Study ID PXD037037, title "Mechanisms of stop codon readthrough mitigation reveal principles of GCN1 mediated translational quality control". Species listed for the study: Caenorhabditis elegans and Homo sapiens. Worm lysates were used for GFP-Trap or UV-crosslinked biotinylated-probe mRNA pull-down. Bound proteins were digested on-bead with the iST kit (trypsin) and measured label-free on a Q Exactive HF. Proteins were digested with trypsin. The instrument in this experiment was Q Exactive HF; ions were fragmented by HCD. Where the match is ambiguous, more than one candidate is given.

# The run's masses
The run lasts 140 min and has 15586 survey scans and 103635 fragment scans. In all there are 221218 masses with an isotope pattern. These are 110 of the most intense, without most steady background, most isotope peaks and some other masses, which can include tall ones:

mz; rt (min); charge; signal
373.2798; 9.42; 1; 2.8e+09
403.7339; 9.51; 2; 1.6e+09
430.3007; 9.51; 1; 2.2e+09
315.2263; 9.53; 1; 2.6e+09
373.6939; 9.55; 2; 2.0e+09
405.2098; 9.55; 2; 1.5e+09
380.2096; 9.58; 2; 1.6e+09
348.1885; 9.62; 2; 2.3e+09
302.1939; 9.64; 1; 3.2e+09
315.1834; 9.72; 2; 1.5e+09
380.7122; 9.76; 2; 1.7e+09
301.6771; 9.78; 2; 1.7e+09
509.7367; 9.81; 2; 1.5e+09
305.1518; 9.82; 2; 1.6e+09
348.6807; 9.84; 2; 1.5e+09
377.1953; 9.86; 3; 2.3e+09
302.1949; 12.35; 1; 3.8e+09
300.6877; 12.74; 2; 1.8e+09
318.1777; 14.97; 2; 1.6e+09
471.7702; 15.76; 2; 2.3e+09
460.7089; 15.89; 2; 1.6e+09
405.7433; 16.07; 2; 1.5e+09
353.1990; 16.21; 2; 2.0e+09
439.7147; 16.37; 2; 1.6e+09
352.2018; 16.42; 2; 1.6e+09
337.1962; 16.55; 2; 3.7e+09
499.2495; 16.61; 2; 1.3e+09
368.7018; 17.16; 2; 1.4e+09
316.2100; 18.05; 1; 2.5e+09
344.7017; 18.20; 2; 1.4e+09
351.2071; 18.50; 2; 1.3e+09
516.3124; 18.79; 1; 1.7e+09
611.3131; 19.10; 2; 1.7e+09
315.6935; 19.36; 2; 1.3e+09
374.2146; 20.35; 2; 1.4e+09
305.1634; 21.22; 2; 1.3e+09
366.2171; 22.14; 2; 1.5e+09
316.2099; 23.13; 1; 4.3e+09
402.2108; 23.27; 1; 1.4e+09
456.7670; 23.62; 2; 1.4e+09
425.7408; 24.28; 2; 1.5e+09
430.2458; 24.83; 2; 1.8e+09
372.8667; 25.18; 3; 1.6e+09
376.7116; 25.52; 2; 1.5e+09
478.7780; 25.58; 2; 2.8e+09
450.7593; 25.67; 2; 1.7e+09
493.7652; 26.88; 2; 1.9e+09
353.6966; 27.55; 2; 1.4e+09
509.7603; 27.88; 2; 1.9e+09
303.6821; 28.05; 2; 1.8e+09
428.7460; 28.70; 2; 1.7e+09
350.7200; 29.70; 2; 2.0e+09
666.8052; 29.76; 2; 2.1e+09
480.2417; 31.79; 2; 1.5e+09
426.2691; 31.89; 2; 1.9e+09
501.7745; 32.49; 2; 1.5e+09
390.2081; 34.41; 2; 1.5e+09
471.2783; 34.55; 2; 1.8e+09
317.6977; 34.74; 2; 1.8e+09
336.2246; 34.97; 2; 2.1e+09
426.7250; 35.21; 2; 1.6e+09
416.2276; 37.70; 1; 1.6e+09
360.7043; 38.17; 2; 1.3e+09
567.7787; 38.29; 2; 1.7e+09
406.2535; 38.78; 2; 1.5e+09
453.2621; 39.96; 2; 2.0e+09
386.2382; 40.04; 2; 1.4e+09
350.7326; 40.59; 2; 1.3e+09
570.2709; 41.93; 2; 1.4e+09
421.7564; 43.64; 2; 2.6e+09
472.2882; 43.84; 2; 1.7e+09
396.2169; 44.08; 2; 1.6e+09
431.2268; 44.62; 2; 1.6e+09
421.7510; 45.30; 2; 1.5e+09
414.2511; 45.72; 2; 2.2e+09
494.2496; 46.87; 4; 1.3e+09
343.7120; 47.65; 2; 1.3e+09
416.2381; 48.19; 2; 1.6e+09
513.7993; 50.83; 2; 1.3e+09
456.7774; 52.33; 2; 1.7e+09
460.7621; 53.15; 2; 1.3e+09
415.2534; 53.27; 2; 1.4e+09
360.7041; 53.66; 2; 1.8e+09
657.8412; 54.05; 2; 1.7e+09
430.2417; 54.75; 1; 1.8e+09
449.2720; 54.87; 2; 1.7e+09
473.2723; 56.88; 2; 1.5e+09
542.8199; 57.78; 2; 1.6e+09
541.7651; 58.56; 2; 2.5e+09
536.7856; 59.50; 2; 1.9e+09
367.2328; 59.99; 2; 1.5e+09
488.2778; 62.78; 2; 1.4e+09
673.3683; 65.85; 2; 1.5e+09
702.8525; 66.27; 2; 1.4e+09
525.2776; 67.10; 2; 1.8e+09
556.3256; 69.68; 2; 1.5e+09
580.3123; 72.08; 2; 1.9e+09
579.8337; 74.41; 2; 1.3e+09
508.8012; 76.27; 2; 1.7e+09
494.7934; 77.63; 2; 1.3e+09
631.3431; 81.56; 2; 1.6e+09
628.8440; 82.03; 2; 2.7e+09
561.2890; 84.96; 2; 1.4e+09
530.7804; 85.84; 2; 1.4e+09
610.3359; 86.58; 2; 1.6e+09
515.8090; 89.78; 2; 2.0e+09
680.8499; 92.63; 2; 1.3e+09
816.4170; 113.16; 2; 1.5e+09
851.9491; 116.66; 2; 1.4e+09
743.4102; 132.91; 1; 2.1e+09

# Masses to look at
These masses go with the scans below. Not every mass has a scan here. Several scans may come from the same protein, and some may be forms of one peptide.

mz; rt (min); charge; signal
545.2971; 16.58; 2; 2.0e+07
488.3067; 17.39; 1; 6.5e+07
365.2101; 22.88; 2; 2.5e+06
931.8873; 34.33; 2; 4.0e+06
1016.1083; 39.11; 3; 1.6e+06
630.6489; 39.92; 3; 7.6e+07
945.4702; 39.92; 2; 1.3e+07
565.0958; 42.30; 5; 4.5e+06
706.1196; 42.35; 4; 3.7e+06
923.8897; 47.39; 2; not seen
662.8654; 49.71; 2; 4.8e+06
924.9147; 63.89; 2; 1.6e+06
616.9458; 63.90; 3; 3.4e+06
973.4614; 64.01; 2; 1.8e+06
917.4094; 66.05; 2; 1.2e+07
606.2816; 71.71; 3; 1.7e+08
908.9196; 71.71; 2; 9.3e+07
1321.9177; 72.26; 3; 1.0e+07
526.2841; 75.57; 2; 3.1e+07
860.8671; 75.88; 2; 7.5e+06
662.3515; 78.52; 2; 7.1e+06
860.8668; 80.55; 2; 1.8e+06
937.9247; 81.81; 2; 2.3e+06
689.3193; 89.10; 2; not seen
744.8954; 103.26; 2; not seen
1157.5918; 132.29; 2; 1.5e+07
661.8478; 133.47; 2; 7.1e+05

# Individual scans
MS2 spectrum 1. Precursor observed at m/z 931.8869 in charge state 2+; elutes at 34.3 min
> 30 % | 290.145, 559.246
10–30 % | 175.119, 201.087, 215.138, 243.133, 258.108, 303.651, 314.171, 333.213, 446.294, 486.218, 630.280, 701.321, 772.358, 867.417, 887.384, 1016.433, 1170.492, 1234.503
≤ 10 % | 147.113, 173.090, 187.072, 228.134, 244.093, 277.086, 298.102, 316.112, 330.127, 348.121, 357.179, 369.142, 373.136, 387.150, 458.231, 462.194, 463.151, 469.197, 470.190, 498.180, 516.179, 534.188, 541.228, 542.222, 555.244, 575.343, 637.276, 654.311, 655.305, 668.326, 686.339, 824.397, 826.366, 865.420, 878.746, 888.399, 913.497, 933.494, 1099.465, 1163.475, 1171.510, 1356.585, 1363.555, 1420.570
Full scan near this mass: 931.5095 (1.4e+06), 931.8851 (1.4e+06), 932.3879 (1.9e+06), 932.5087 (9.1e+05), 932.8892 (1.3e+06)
Suggested sequence: LEAEGEAM[Oxidation]EDAAAPGDDR, probability 99%
From: Isoform 2 of NADH dehydrogenase [ubiquinone] flavoprotein 3, mitochondrial (NDUFV3, P56181-2, Homo sapiens)
Annotated peaks:
175.119  y1
290.145  y2
462.194  y4
559.246  y5
630.280  y6
701.321  y7
772.358  y8
887.384  y9
1016.433  y10
1163.475  y11
1234.503  y12
1363.555  y13
1420.570  y14
243.133  b2
314.171  b3
541.228  y5-H2O
542.222  y5-NH3
1099.465  y11-CH4SO
215.138  a2
173.090  int EA-CO
187.072  int EG
201.087  int EA
258.108  int AEG
277.086  int M[Oxidation]E
298.102  int EGE-H2O
316.112  int EGE
330.127  int EAE
348.121  int EAM[Oxidation]
387.150  int EAEG
463.151  int AM[Oxidation]ED

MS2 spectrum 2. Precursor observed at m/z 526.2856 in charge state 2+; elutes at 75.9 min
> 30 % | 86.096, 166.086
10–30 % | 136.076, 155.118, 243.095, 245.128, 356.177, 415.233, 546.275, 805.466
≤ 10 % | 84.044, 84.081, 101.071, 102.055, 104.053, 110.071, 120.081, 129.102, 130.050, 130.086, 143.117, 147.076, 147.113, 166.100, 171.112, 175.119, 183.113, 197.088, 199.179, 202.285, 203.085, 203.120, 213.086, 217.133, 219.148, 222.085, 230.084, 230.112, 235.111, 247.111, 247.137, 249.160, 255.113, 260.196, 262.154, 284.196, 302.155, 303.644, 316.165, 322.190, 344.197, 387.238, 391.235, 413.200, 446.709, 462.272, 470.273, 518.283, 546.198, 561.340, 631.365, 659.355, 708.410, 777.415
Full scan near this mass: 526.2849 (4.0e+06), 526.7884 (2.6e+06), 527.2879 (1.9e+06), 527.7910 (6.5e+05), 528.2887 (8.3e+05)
Suggested sequence: VM[Oxidation]PFVAMIK, probability 99%
From: Leucine--tRNA ligase, cytoplasmic (LARS1, Q9P2J5, Homo sapiens)
Annotated peaks:
147.113  y1
260.196  y2
391.235  y3
462.272  y4
561.340  y5
708.410  y6
805.466  y7
247.111  b2
129.102  y1-H2O
130.086  y1-NH3
183.113  b2-CH4SO
316.165  a3
302.155  int VAM
344.197  int PFV
415.233  int PFVA
546.275  int PFVAM
659.355  int PFVAMI
84.081  imm K-NH3
86.096  imm L/I
104.053  imm M
120.081  imm F

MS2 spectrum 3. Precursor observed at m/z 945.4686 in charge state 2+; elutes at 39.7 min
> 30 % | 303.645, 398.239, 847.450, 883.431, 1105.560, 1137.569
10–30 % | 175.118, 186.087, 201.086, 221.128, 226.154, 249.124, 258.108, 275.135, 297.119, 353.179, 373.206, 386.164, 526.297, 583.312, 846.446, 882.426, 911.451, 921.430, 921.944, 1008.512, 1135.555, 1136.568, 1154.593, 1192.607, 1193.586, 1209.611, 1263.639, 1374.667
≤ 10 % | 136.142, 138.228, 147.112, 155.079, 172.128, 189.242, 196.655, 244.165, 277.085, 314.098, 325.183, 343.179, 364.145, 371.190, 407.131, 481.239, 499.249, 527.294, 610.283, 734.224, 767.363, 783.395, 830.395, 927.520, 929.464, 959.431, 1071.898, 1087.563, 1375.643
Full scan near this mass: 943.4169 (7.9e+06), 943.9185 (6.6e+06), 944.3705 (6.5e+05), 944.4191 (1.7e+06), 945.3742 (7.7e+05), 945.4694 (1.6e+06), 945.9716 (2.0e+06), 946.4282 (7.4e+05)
Suggested sequence: AEGQLQASPPGAAEGHLEK, probability 99%
From: Isoform 2 of NADH dehydrogenase [ubiquinone] flavoprotein 3, mitochondrial (NDUFV3, P56181-2, Homo sapiens)
Annotated peaks:
147.112  y1
526.297  y4
583.312  y5
783.395  y7
911.451  y9
1008.512  y10
1105.560  y11
1263.639  y13
201.086  b2
258.108  b3
386.164  b4
499.249  b5
882.426  b9
1374.667  y14-NH3
481.239  b5-H2O
610.283  b6-NH3
767.363  b8-H2O
353.179  int ASPP

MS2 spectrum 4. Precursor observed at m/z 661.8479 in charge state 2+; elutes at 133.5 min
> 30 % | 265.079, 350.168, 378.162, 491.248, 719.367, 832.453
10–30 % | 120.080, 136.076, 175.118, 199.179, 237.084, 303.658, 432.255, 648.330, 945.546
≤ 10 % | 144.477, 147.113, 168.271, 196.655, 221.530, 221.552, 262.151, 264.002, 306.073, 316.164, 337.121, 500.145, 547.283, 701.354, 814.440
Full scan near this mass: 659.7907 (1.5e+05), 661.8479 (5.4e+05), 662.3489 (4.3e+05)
Suggested sequence: LETFDLLRC[Carbamidomethyl]R, probability 55%
From: F-box domain-containing protein (fbxa-48, Q95XL3, Caenorhabditis elegans), if the peptide is right
Annotated peaks:
175.118  y1
491.248  b4
719.367  b6
832.453  b7
701.354  b6-H2O
814.440  b7-H2O
120.080  imm F

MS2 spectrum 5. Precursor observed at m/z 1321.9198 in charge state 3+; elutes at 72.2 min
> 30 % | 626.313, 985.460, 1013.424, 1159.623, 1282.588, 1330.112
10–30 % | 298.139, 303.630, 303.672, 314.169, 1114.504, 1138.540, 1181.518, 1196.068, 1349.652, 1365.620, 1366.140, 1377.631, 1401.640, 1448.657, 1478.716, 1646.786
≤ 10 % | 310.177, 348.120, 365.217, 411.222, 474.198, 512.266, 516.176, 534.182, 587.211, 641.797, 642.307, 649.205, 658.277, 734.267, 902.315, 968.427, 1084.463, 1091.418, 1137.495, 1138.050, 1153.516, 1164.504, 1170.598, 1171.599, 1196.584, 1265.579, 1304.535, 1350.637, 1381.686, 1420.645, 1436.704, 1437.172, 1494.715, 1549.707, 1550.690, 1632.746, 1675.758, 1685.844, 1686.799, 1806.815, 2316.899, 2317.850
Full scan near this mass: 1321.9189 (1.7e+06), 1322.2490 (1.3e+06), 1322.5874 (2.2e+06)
Suggested sequence: LEAEGEAM[Oxidation]EDAAAPGDDRGGTQEPAPVPAEPFDNTTYK as its M+1 isotope, probability 80% or LEAEGEAM[Oxidation]EDAAAPGDDRGGTQ[Deamidated]EPAPVPAEPFDNTTYK, probability 5%
Either deamidation, or the instrument picked a heavier isotope.
From: Isoform 2 of NADH dehydrogenase [ubiquinone] flavoprotein 3, mitochondrial (NDUFV3, P56181-2, Homo sapiens)
Annotated peaks for the first candidate:
310.177  y2
411.222  y3
512.266  y4
626.313  y5
985.460  y8
1114.504  y9
1282.588  y11
641.797  y11 2+
1381.686  y12
1478.716  y13
1646.786  y15
1138.050  y21 2+
1330.112  y25 2+
1365.620  y26 2+
314.169  b3
1091.418  b10
1304.535  b13
968.427  y8-NH3
1265.579  y11-NH3
1549.707  y30-H2O 2+
298.139  int EPA
348.120  int EAM[Oxidation]
365.217  int PAPV
474.198  int PFDN

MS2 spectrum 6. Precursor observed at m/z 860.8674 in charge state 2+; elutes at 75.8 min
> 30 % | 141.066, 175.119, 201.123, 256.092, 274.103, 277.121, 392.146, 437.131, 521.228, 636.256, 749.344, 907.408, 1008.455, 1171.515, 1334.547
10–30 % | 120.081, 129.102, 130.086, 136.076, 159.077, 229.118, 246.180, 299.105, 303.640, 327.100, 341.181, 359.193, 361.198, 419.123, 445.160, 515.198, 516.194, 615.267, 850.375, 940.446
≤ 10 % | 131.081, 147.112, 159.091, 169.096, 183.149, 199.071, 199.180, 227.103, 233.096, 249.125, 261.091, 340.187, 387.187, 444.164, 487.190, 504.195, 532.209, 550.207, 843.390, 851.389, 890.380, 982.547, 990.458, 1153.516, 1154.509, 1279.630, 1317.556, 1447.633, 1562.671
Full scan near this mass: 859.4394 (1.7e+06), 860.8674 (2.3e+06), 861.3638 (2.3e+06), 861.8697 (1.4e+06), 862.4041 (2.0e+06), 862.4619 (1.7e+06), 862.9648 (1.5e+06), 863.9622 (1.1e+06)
Suggested sequence: GTDIM[Dioxidation]YTGTLDC[Carbamidomethyl]WR, probability 90%
From: ADP/ATP translocase 2 (SLC25A5, P05141, Homo sapiens)
Annotated peaks:
175.119  y1
361.198  y2
521.228  y3
636.256  y4
749.344  y5
907.408  y7
1008.455  y8
1171.515  y9
1334.547  y10
1447.633  y11
1562.671  y12
159.077  b2
274.103  b3
387.187  b4
890.380  y7-NH3
1153.516  y9-H2O
141.066  b2-H2O
256.092  b3-H2O
532.209  b5-H2O
131.081  a2
359.193  a4
201.123  int DI-CO
229.118  int DI
249.125  int IM[Dioxidation]-CO
277.121  int IM[Dioxidation]
299.105  int M[Dioxidation]Y-CO
327.100  int M[Dioxidation]Y
392.146  int DIM[Dioxidation]
136.076  imm Y
159.091  imm W

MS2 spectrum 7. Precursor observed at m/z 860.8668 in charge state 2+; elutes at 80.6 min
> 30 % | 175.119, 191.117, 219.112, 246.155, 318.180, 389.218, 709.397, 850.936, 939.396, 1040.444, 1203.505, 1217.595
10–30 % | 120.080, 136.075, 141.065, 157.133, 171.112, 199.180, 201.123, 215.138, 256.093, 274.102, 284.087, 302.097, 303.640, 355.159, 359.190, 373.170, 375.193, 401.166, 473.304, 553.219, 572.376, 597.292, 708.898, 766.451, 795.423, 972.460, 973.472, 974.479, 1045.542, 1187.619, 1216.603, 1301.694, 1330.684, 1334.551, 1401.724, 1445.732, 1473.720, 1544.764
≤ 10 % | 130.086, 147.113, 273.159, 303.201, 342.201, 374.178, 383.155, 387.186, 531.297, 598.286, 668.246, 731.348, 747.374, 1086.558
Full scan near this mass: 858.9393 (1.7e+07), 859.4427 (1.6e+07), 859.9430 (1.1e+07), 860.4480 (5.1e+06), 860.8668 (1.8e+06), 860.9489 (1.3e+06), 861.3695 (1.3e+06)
The same precursor as scan 6, but 5 min later. A modification may sit on another residue here, which would move the fragments between the two sites. Shared peaks include that scan's b3, b4, y1 and y10.
Suggested sequence: GTDIMYTGTLDC[Carbamidomethyl]W[Dioxidation]R, probability 90%
From: ADP/ATP translocase 2 (SLC25A5, P05141, Homo sapiens)
Annotated peaks:
175.119  y1
553.219  y3
668.246  y4
939.396  y7
1040.444  y8
1203.505  y9
1334.551  y10
274.102  b3
387.186  b4
141.065  b2-H2O
256.093  b3-H2O
359.190  a4
136.075  imm Y

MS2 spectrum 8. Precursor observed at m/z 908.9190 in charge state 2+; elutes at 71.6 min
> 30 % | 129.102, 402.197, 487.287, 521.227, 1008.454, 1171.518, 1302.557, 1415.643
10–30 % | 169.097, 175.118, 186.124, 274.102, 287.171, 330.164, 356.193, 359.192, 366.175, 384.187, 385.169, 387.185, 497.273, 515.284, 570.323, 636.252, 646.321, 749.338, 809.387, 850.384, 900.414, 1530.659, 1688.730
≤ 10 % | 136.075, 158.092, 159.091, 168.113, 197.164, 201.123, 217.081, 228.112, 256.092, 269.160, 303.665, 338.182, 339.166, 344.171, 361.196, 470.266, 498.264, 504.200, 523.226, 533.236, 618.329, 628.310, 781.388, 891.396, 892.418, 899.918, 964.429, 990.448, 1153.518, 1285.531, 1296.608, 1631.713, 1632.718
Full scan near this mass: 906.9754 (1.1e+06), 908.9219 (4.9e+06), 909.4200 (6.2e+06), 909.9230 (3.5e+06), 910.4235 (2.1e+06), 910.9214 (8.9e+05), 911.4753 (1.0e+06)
Relative to scan 6, this peptide measures about 96.10 Da heavier. Recurring here: scan 6's y1, y2, y3, y4, y5, y8 and y9.
Suggested sequence: KGTDIMYTGTLDC[Carbamidomethyl]WR, probability 99%
From: ADP/ATP translocase 2 (SLC25A5, P05141, Homo sapiens)
Annotated peaks:
175.118  y1
361.196  y2
521.227  y3
636.252  y4
749.338  y5
850.384  y6
1008.454  y8
1171.518  y9
1302.557  y10
1415.643  y11
1530.659  y12
1631.713  y13
1688.730  y14
186.124  b2
287.171  b3
402.197  b4
515.284  b5
646.321  b6
809.387  b7
1296.608  b12
158.092  y1-NH3
344.171  y2-NH3
504.200  y3-NH3
990.448  y8-H2O
1285.531  y10-NH3
168.113  b2-H2O
169.097  b2-NH3
269.160  b3-H2O
384.187  b4-H2O
385.169  b4-NH3
497.273  b5-H2O
628.310  b6-H2O
892.418  b8-H2O
487.287  a5
618.329  a6
781.388  a7
899.918  parent-H2O 2+
900.414  parent-NH3 2+
217.081  int TD
256.092  int GTD-H2O
274.102  int GTD
330.164  int TDI
387.185  int GTDI
136.075  imm Y
159.091  imm W
1632.718  y13 iso1

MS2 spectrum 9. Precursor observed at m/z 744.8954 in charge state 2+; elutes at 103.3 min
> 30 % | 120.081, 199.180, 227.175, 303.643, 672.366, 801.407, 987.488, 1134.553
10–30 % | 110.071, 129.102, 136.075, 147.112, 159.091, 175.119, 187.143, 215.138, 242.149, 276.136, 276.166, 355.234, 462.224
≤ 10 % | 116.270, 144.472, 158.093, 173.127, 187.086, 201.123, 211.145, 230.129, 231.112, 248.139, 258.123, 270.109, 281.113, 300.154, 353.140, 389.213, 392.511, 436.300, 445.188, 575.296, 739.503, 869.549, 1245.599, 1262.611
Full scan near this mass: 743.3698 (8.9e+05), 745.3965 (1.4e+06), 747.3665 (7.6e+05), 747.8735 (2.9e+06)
Suggested sequence: LLQFWEPLGETR, probability 99%
From: Xylosyltransferase 2 (XYLT2, Q9H1B5, Homo sapiens)
Annotated peaks:
175.119  y1
276.166  y2
462.224  y4
672.366  y6
801.407  y7
987.488  y8
1134.553  y9
1262.611  y10
227.175  b2
355.234  b3
158.093  y1-NH3
1245.599  y10-NH3
199.180  a2
211.145  int PL
242.149  int LQ
248.139  int QF-CO
276.136  int QF
300.154  int LGE
575.296  int LQFW
120.081  imm F
159.091  imm W

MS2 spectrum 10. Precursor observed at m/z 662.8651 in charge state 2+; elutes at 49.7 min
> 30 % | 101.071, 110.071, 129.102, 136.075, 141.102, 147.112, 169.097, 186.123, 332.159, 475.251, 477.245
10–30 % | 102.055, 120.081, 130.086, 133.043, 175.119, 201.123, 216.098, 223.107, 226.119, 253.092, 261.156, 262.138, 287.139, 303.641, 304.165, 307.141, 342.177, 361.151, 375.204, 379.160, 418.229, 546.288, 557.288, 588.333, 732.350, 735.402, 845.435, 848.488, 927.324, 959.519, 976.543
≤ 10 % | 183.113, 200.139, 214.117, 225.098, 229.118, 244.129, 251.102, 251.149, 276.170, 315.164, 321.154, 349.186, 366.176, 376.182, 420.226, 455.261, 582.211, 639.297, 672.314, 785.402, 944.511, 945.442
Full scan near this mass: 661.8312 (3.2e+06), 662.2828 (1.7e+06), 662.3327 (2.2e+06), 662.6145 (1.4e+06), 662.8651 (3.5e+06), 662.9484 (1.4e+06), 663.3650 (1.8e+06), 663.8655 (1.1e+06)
Suggested sequence: YK[Carbamidomethyl]QIFLGGVDK, probability 55% or [Carbamidomethyl]-YKQIFLGGVDK, probability 20%
Localization is not certain.
From: ADP/ATP translocase 2 (SLC25A5, P05141, Homo sapiens) (or a close relative), if the peptide is right
Annotated peaks for the first candidate:
147.112  y1
262.138  y2
418.229  y4
475.251  y5
588.333  y6
735.402  y7
848.488  y8
976.543  y9
349.186  b2
477.245  b3
129.102  y1-H2O
130.086  y1-NH3
244.129  y2-H2O
959.519  y9-NH3
332.159  b2-NH3
214.117  int GGV
375.204  int FLGG
101.071  imm Q
120.081  imm F
136.075  imm Y

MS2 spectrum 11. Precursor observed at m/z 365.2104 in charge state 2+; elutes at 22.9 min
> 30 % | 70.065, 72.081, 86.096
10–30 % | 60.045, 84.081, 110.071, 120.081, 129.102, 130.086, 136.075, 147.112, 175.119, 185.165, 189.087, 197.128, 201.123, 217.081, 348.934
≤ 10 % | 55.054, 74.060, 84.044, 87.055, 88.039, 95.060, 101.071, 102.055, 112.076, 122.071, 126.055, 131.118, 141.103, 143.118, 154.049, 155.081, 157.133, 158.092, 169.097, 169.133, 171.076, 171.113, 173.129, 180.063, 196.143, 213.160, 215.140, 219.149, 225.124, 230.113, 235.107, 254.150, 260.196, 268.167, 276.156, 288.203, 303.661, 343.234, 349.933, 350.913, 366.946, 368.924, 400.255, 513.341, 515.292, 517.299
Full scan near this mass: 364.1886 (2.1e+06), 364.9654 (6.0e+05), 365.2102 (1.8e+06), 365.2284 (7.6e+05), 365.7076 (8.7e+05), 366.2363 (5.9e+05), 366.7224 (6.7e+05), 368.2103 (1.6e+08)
Suggested sequence: SELGPVK, probability 90%
From: Xylosyltransferase 2 (XYLT2, Q9H1B5, Homo sapiens)
Annotated peaks:
147.112  y1
343.234  y3
400.255  y4
513.341  y5
217.081  b2
129.102  y1-H2O
130.086  y1-NH3
60.045  a1
189.087  a2
143.118  int LG-CO
155.081  int GP
169.133  int PV-CO
171.113  int LG
197.128  int PV
254.150  int GPV
268.167  int LGP
70.065  imm P
72.081  imm V
84.044  imm E-H2O
84.081  imm K-NH3
86.096  imm L/I
102.055  imm E

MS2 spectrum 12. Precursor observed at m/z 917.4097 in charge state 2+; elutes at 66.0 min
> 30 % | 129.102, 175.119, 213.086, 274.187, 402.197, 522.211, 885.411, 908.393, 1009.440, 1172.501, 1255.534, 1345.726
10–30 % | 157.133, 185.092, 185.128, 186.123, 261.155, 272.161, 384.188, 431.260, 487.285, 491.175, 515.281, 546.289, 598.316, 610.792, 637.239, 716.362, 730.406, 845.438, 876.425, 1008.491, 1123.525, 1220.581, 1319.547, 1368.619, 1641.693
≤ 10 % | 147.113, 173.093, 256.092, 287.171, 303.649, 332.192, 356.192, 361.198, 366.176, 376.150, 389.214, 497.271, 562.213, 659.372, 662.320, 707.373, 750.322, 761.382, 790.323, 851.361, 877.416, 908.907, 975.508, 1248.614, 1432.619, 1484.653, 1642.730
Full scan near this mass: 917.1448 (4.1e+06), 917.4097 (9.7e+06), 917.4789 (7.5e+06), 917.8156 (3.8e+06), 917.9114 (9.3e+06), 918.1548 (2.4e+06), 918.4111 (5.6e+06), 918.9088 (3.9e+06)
Suggested sequence: not identified

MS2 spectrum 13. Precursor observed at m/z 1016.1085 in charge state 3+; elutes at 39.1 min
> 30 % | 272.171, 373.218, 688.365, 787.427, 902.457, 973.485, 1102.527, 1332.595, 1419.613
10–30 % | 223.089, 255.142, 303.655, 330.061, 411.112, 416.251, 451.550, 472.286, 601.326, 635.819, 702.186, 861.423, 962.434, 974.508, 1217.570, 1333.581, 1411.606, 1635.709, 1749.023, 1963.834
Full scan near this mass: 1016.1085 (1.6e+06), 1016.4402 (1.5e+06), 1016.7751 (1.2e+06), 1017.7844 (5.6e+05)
Suggested sequence: KVTSPSSSSSSSSSDSESDDEADVSEVTPR, probability 99%
From: Isoform 2 of NADH dehydrogenase [ubiquinone] flavoprotein 3, mitochondrial (NDUFV3, P56181-2, Homo sapiens)
Annotated peaks:
272.171  y2
373.218  y3
472.286  y4
601.326  y5
688.365  y6
787.427  y7
902.457  y8
973.485  y9
1102.527  y10
1217.570  y11
1332.595  y12
1419.613  y13
1635.709  y15
416.251  b4
861.423  b9
1411.606  b15
255.142  y2-NH3

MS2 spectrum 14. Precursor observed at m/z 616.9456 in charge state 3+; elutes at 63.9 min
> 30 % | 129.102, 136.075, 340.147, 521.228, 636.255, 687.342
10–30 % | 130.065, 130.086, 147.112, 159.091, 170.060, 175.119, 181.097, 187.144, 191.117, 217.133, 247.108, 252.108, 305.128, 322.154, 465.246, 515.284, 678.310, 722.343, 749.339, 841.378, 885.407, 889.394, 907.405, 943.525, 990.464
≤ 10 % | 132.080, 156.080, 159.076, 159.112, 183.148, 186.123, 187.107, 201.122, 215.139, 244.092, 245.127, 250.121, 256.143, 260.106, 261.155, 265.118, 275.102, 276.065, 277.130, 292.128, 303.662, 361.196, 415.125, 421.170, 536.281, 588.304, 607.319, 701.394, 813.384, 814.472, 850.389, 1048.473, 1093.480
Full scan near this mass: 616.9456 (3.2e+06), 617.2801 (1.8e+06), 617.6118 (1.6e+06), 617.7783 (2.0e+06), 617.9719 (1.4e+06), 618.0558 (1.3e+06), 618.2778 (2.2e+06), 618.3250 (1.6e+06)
Compared with scan 8, the neutral mass is about 31.99 Da heavier. Recurring here: that scan's b2, b5, y1, y2, y3, y4, y5 and y6. Shifted by that mass: that scan's b6 to 678.310, b7 to 841.378.
Suggested sequence: KGTDIM[Dioxidation]YTGTLDC[Carbamidomethyl]WR, probability 90%
From: ADP/ATP translocase 2 (SLC25A5, P05141, Homo sapiens)
Annotated peaks:
175.119  y1
361.196  y2
521.228  y3
636.255  y4
749.339  y5
850.389  y6
907.405  y7
186.123  b2
515.284  b5
678.310  b6
841.378  b7
889.394  y7-H2O
813.384  a7
136.075  imm Y
159.091  imm W

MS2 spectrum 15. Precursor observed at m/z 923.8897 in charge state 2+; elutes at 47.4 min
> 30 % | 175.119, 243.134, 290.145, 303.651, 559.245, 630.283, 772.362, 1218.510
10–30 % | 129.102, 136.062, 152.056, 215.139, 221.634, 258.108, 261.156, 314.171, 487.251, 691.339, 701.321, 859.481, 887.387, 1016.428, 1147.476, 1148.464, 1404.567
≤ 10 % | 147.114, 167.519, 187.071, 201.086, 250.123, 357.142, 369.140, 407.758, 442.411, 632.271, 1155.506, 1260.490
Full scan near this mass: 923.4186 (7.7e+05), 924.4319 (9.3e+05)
Relative to scan 1, the neutral mass is about 15.99 Da lighter. Shared peaks include scan 1's y1, y2, y5, y6, y7, y8, y9 and y10. Shifted by that mass: that scan's y11 to 1147.476, y12 to 1218.510, y14 to 1404.567.
Suggested sequence: LEAEGEAMEDAAAPGDDR, probability 99%
From: Isoform 2 of NADH dehydrogenase [ubiquinone] flavoprotein 3, mitochondrial (NDUFV3, P56181-2, Homo sapiens)
Annotated peaks:
175.119  y1
290.145  y2
559.245  y5
630.283  y6
701.321  y7
772.362  y8
887.387  y9
1016.428  y10
1147.476  y11
1218.510  y12
1404.567  y14
243.134  b2
314.171  b3
215.139  a2
187.071  int EG
201.086  int EA
258.108  int AEG

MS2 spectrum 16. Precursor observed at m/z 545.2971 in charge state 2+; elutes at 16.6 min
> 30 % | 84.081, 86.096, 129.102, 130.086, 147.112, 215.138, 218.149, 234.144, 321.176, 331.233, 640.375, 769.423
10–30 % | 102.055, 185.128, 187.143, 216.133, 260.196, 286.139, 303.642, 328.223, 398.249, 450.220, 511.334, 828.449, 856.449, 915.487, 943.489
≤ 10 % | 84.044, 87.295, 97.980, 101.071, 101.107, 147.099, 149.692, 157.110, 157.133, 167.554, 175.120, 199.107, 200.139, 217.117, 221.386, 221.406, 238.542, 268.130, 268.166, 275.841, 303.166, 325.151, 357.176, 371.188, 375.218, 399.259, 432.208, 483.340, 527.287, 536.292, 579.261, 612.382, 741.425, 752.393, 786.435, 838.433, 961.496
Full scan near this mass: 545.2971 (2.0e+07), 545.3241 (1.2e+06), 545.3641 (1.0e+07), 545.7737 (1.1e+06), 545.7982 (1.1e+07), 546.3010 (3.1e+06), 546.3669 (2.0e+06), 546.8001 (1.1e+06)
Suggested sequence: RLQIEESSK, probability 90%
Annotated peaks:
147.112  y1
234.144  y2
321.176  y3
450.220  y4
579.261  y5
398.249  b3
511.334  b4
640.375  b5
769.423  b6
856.449  b7
943.489  b8
129.102  y1-H2O
130.086  y1-NH3
216.133  y2-H2O
217.117  y2-NH3
303.166  y3-H2O
432.208  y4-H2O
752.393  b6-NH3
838.433  b7-H2O
483.340  a4
612.382  a5
741.425  a6
915.487  a8
536.292  parent-H2O 2+
84.044  imm E-H2O
84.081  imm K-NH3
86.096  imm L/I
101.071  imm Q
101.107  imm K
102.055  imm E

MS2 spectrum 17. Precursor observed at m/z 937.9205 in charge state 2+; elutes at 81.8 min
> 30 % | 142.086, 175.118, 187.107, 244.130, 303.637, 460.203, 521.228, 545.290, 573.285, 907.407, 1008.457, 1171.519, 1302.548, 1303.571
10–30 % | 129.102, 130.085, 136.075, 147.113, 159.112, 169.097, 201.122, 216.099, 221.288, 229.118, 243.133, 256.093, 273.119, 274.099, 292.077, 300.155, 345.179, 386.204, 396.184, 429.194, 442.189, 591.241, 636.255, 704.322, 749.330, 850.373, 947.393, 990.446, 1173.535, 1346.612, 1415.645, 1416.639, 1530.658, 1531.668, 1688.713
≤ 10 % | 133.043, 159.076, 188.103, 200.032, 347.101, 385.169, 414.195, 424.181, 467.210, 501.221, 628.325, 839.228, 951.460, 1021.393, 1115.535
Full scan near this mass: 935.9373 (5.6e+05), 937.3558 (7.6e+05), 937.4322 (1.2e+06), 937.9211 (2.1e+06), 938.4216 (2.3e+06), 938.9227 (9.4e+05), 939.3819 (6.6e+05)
Compared with scan 8, this peptide measures about 58.00 Da heavier. Shared peaks include scan 8's y5, y6, y8, y9, y10, y11, y12 and y14. Shifted by that mass: scan 8's b2 to 244.130, b3 to 345.179, b4 to 460.203, b5 to 573.285, b6 to 704.322.
Suggested sequence: K[Carboxymethyl]GTDIMYTGTLDC[Carbamidomethyl]WR, probability 75%
From: ADP/ATP translocase 2 (SLC25A5, P05141, Homo sapiens), if the peptide is right
Annotated peaks:
175.118  y1
521.228  y3
636.255  y4
749.330  y5
850.373  y6
907.407  y7
1008.457  y8
1171.519  y9
1302.548  y10
1415.645  y11
1530.658  y12
1688.713  y14
244.130  b2
345.179  b3
460.203  b4
573.285  b5
704.322  b6
990.446  y8-H2O
442.189  b4-H2O
159.112  a1
545.290  a5
159.076  int GT
201.122  int DI-CO
229.118  int DI
133.043  imm C(cam)
136.075  imm Y
1416.639  y11 iso1
1531.668  y12 iso1

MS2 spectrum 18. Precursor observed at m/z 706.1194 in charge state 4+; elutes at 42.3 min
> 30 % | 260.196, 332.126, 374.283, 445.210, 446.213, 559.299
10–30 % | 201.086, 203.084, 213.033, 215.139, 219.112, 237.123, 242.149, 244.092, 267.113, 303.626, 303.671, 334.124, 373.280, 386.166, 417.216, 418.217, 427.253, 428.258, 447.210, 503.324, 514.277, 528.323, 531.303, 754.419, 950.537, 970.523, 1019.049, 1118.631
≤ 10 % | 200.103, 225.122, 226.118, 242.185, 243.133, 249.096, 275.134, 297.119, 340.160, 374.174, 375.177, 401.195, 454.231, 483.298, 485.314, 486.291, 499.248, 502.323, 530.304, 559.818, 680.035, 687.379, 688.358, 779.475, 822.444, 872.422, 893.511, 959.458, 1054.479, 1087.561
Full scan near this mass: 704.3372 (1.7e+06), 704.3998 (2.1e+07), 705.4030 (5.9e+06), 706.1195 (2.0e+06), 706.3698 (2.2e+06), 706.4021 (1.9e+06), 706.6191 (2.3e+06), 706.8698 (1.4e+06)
Compared with scan 3, this peptide measures about 931.53 Da heavier. Recurring here: scan 3's b2, b4 and b5.
Suggested sequence: AEGQLQASPPGAAEGHLEKPVPEPQRK, probability 90%
From: Isoform 2 of NADH dehydrogenase [ubiquinone] flavoprotein 3, mitochondrial (NDUFV3, P56181-2, Homo sapiens)
Annotated peaks:
528.323  y4
754.419  y6
427.253  y7 2+
950.537  y8
822.444  y14 2+
970.523  y18 2+
1019.049  y19 2+
688.358  y26 4+
201.086  b2
386.166  b4
499.248  b5
872.422  b18 2+
531.303  y9-NH3 2+

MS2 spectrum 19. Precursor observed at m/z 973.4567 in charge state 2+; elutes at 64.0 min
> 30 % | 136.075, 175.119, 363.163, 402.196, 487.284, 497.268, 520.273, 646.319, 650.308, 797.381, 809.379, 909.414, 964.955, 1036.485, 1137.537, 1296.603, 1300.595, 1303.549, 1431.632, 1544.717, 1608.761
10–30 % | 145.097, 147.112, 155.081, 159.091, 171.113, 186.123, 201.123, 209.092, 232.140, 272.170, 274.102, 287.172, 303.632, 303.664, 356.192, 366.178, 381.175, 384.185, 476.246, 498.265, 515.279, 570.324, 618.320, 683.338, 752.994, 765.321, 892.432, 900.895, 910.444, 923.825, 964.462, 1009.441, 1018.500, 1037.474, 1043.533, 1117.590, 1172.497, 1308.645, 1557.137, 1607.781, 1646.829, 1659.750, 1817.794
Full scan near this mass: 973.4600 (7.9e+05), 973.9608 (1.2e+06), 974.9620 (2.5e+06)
Suggested sequence: no confident match

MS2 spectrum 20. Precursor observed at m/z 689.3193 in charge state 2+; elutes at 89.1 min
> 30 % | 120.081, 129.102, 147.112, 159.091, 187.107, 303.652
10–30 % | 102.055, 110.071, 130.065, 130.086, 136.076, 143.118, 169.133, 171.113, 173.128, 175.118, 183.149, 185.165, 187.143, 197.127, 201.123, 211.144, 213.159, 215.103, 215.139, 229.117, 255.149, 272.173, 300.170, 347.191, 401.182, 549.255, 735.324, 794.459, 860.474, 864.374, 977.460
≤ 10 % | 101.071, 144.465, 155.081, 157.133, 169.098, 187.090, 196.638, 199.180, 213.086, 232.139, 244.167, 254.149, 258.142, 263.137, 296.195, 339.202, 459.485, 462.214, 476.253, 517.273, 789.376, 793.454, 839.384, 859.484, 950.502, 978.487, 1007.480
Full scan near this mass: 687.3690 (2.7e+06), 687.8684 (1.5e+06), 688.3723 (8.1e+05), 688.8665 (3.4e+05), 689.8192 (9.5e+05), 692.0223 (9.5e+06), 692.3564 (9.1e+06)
Suggested sequence: DVWLEWSDAEK, probability 99%
From: ATP-dependent RNA helicase DHX29 (DHX29, Q7Z478, Homo sapiens)
Annotated peaks:
147.112  y1
347.191  y3
462.214  y4
549.255  y5
735.324  y6
864.374  y7
977.460  y8
215.103  b2
401.182  b3
129.102  y1-H2O
130.086  y1-NH3
258.142  y2-H2O
187.107  a2
102.055  imm E
159.091  imm W

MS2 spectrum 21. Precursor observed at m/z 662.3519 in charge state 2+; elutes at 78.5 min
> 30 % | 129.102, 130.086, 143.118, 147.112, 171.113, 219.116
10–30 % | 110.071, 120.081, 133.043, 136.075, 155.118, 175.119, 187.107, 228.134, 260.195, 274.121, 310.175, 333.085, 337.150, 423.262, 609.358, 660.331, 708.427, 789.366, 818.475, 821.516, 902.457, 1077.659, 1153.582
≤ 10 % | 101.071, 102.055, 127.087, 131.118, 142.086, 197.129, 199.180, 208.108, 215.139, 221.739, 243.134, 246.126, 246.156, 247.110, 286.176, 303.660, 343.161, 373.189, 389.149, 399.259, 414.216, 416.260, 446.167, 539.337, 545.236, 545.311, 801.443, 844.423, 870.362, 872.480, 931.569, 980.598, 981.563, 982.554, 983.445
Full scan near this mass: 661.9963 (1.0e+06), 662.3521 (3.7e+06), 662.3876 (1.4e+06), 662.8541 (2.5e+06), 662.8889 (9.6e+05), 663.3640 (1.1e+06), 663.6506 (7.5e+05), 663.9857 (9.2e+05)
Suggested sequence: GLGDC[Carbamidomethyl]LVK[Carboxymethyl]IYK, probability 75%
From: ADP/ATP translocase 2 (SLC25A5, P05141, Homo sapiens), if the peptide is right
Annotated peaks:
147.112  y1
310.175  y2
423.262  y3
609.358  y4
708.427  y5
821.516  y6
1153.582  y9
171.113  b2
228.134  b3
343.161  b4
129.102  y1-H2O
130.086  y1-NH3
143.118  a2
246.126  int C[Carbamidomethyl]L-CO
274.121  int C[Carbamidomethyl]L
286.176  int VK[Carboxymethyl]
333.085  int GDC[Carbamidomethyl]
373.189  int C[Carbamidomethyl]LV
389.149  int DC[Carbamidomethyl]L
399.259  int LVK[Carboxymethyl]
446.167  int LGDC[Carbamidomethyl]
133.043  imm C(cam)
136.075  imm Y

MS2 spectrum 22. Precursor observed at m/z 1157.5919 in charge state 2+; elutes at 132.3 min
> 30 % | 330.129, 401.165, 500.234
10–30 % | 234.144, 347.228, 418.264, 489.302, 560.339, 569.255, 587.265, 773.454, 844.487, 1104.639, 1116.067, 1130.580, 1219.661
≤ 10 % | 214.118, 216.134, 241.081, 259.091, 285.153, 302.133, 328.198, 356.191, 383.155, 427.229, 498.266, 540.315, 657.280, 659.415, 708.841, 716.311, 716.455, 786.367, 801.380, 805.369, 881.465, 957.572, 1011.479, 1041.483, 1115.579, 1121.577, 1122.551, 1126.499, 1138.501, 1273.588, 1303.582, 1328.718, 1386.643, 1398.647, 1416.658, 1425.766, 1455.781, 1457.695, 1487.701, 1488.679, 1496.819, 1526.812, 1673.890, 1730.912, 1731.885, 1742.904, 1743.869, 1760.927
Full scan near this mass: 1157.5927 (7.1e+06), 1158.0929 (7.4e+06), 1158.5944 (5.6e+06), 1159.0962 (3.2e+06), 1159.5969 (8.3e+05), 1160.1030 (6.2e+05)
Suggested sequence: [Carbamidomethyl]-M[Oxidation]TDAAVSFAKDFLAGGVAAAISK, probability 50% or M[Oxidation]TDAAVSFAK[Carbamidomethyl]DFLAGGVAAAISK, probability 20%
Localization is not certain.
From: ADP/ATP translocase 2 (SLC25A5, P05141, Homo sapiens), if the peptide is right
Annotated peaks for the first candidate:
234.144  y2
347.228  y3
418.264  y4
489.302  y5
560.339  y6
773.454  y9
844.487  y10
957.572  y11
1104.639  y12
1219.661  y13
216.134  y2-H2O
214.118  int GGV
285.153  int AGGV

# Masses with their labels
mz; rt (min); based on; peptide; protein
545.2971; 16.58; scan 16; RLQIEESSK; -
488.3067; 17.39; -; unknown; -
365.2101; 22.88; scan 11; SELGPVK; XYLT2
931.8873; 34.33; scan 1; LEAEGEAM[Oxidation]EDAAAPGDDR; NDUFV3
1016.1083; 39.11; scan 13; KVTSPSSSSSSSSSDSESDDEADVSEVTPR; NDUFV3
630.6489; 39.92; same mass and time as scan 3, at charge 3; AEGQLQASPPGAAEGHLEK; NDUFV3
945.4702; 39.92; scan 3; AEGQLQASPPGAAEGHLEK; NDUFV3
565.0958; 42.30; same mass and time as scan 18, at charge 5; AEGQLQASPPGAAEGHLEKPVPEPQRK; NDUFV3
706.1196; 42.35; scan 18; AEGQLQASPPGAAEGHLEKPVPEPQRK; NDUFV3
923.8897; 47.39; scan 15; LEAEGEAMEDAAAPGDDR; NDUFV3
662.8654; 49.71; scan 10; YK[Carbamidomethyl]QIFLGGVDK (uncertain); SLC25A5 (or a close relative), if the peptide is right
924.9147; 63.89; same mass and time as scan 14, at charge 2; KGTDIM[Dioxidation]YTGTLDC[Carbamidomethyl]WR; SLC25A5
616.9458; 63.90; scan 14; KGTDIM[Dioxidation]YTGTLDC[Carbamidomethyl]WR; SLC25A5
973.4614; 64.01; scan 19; unknown; -
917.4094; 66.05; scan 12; unknown; -
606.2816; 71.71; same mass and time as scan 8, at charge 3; KGTDIMYTGTLDC[Carbamidomethyl]WR; SLC25A5
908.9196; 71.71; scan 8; KGTDIMYTGTLDC[Carbamidomethyl]WR; SLC25A5
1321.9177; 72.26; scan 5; LEAEGEAM[Oxidation]EDAAAPGDDRGGTQEPAPVPAEPFDNTTYK as its M+1 isotope (uncertain); NDUFV3
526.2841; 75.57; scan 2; VM[Oxidation]PFVAMIK; LARS1
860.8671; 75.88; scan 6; GTDIM[Dioxidation]YTGTLDC[Carbamidomethyl]WR; SLC25A5
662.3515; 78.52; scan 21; GLGDC[Carbamidomethyl]LVK[Carboxymethyl]IYK (uncertain); SLC25A5, if the peptide is right
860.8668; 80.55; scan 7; GTDIMYTGTLDC[Carbamidomethyl]W[Dioxidation]R; SLC25A5
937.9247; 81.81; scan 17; K[Carboxymethyl]GTDIMYTGTLDC[Carbamidomethyl]WR (uncertain); SLC25A5, if the peptide is right
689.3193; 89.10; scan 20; DVWLEWSDAEK; DHX29
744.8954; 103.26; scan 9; LLQFWEPLGETR; XYLT2
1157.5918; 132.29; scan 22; [Carbamidomethyl]-M[Oxidation]TDAAVSFAKDFLAGGVAAAISK (uncertain); SLC25A5, if the peptide is right
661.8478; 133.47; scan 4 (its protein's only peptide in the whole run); LETFDLLRC[Carbamidomethyl]R (uncertain); fbxa-48, if the peptide is right (rests on one peptide)

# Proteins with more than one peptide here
- Scans 1, 3, 5, 13, 15 and 18: 5 peptides of Isoform 2 of NADH dehydrogenase [ubiquinone] flavoprotein 3, mitochondrial (NDUFV3, P56181-2, Homo sapiens). These scans cover residues 147-176, 318-344 and 400-437 of its 473 residues.
- Scans 6, 7, 8 and 14: 2 peptides of ADP/ATP translocase 2 (SLC25A5, P05141, Homo sapiens). These scans cover residues 245-259 of its 298 residues. Scans 10, 17, 21 and 22 may belong here too.
- Scans 9 and 11: 2 peptides of Xylosyltransferase 2 (XYLT2, Q9H1B5, Homo sapiens). These scans cover residues 731-742 and 853-859 of its 865 residues.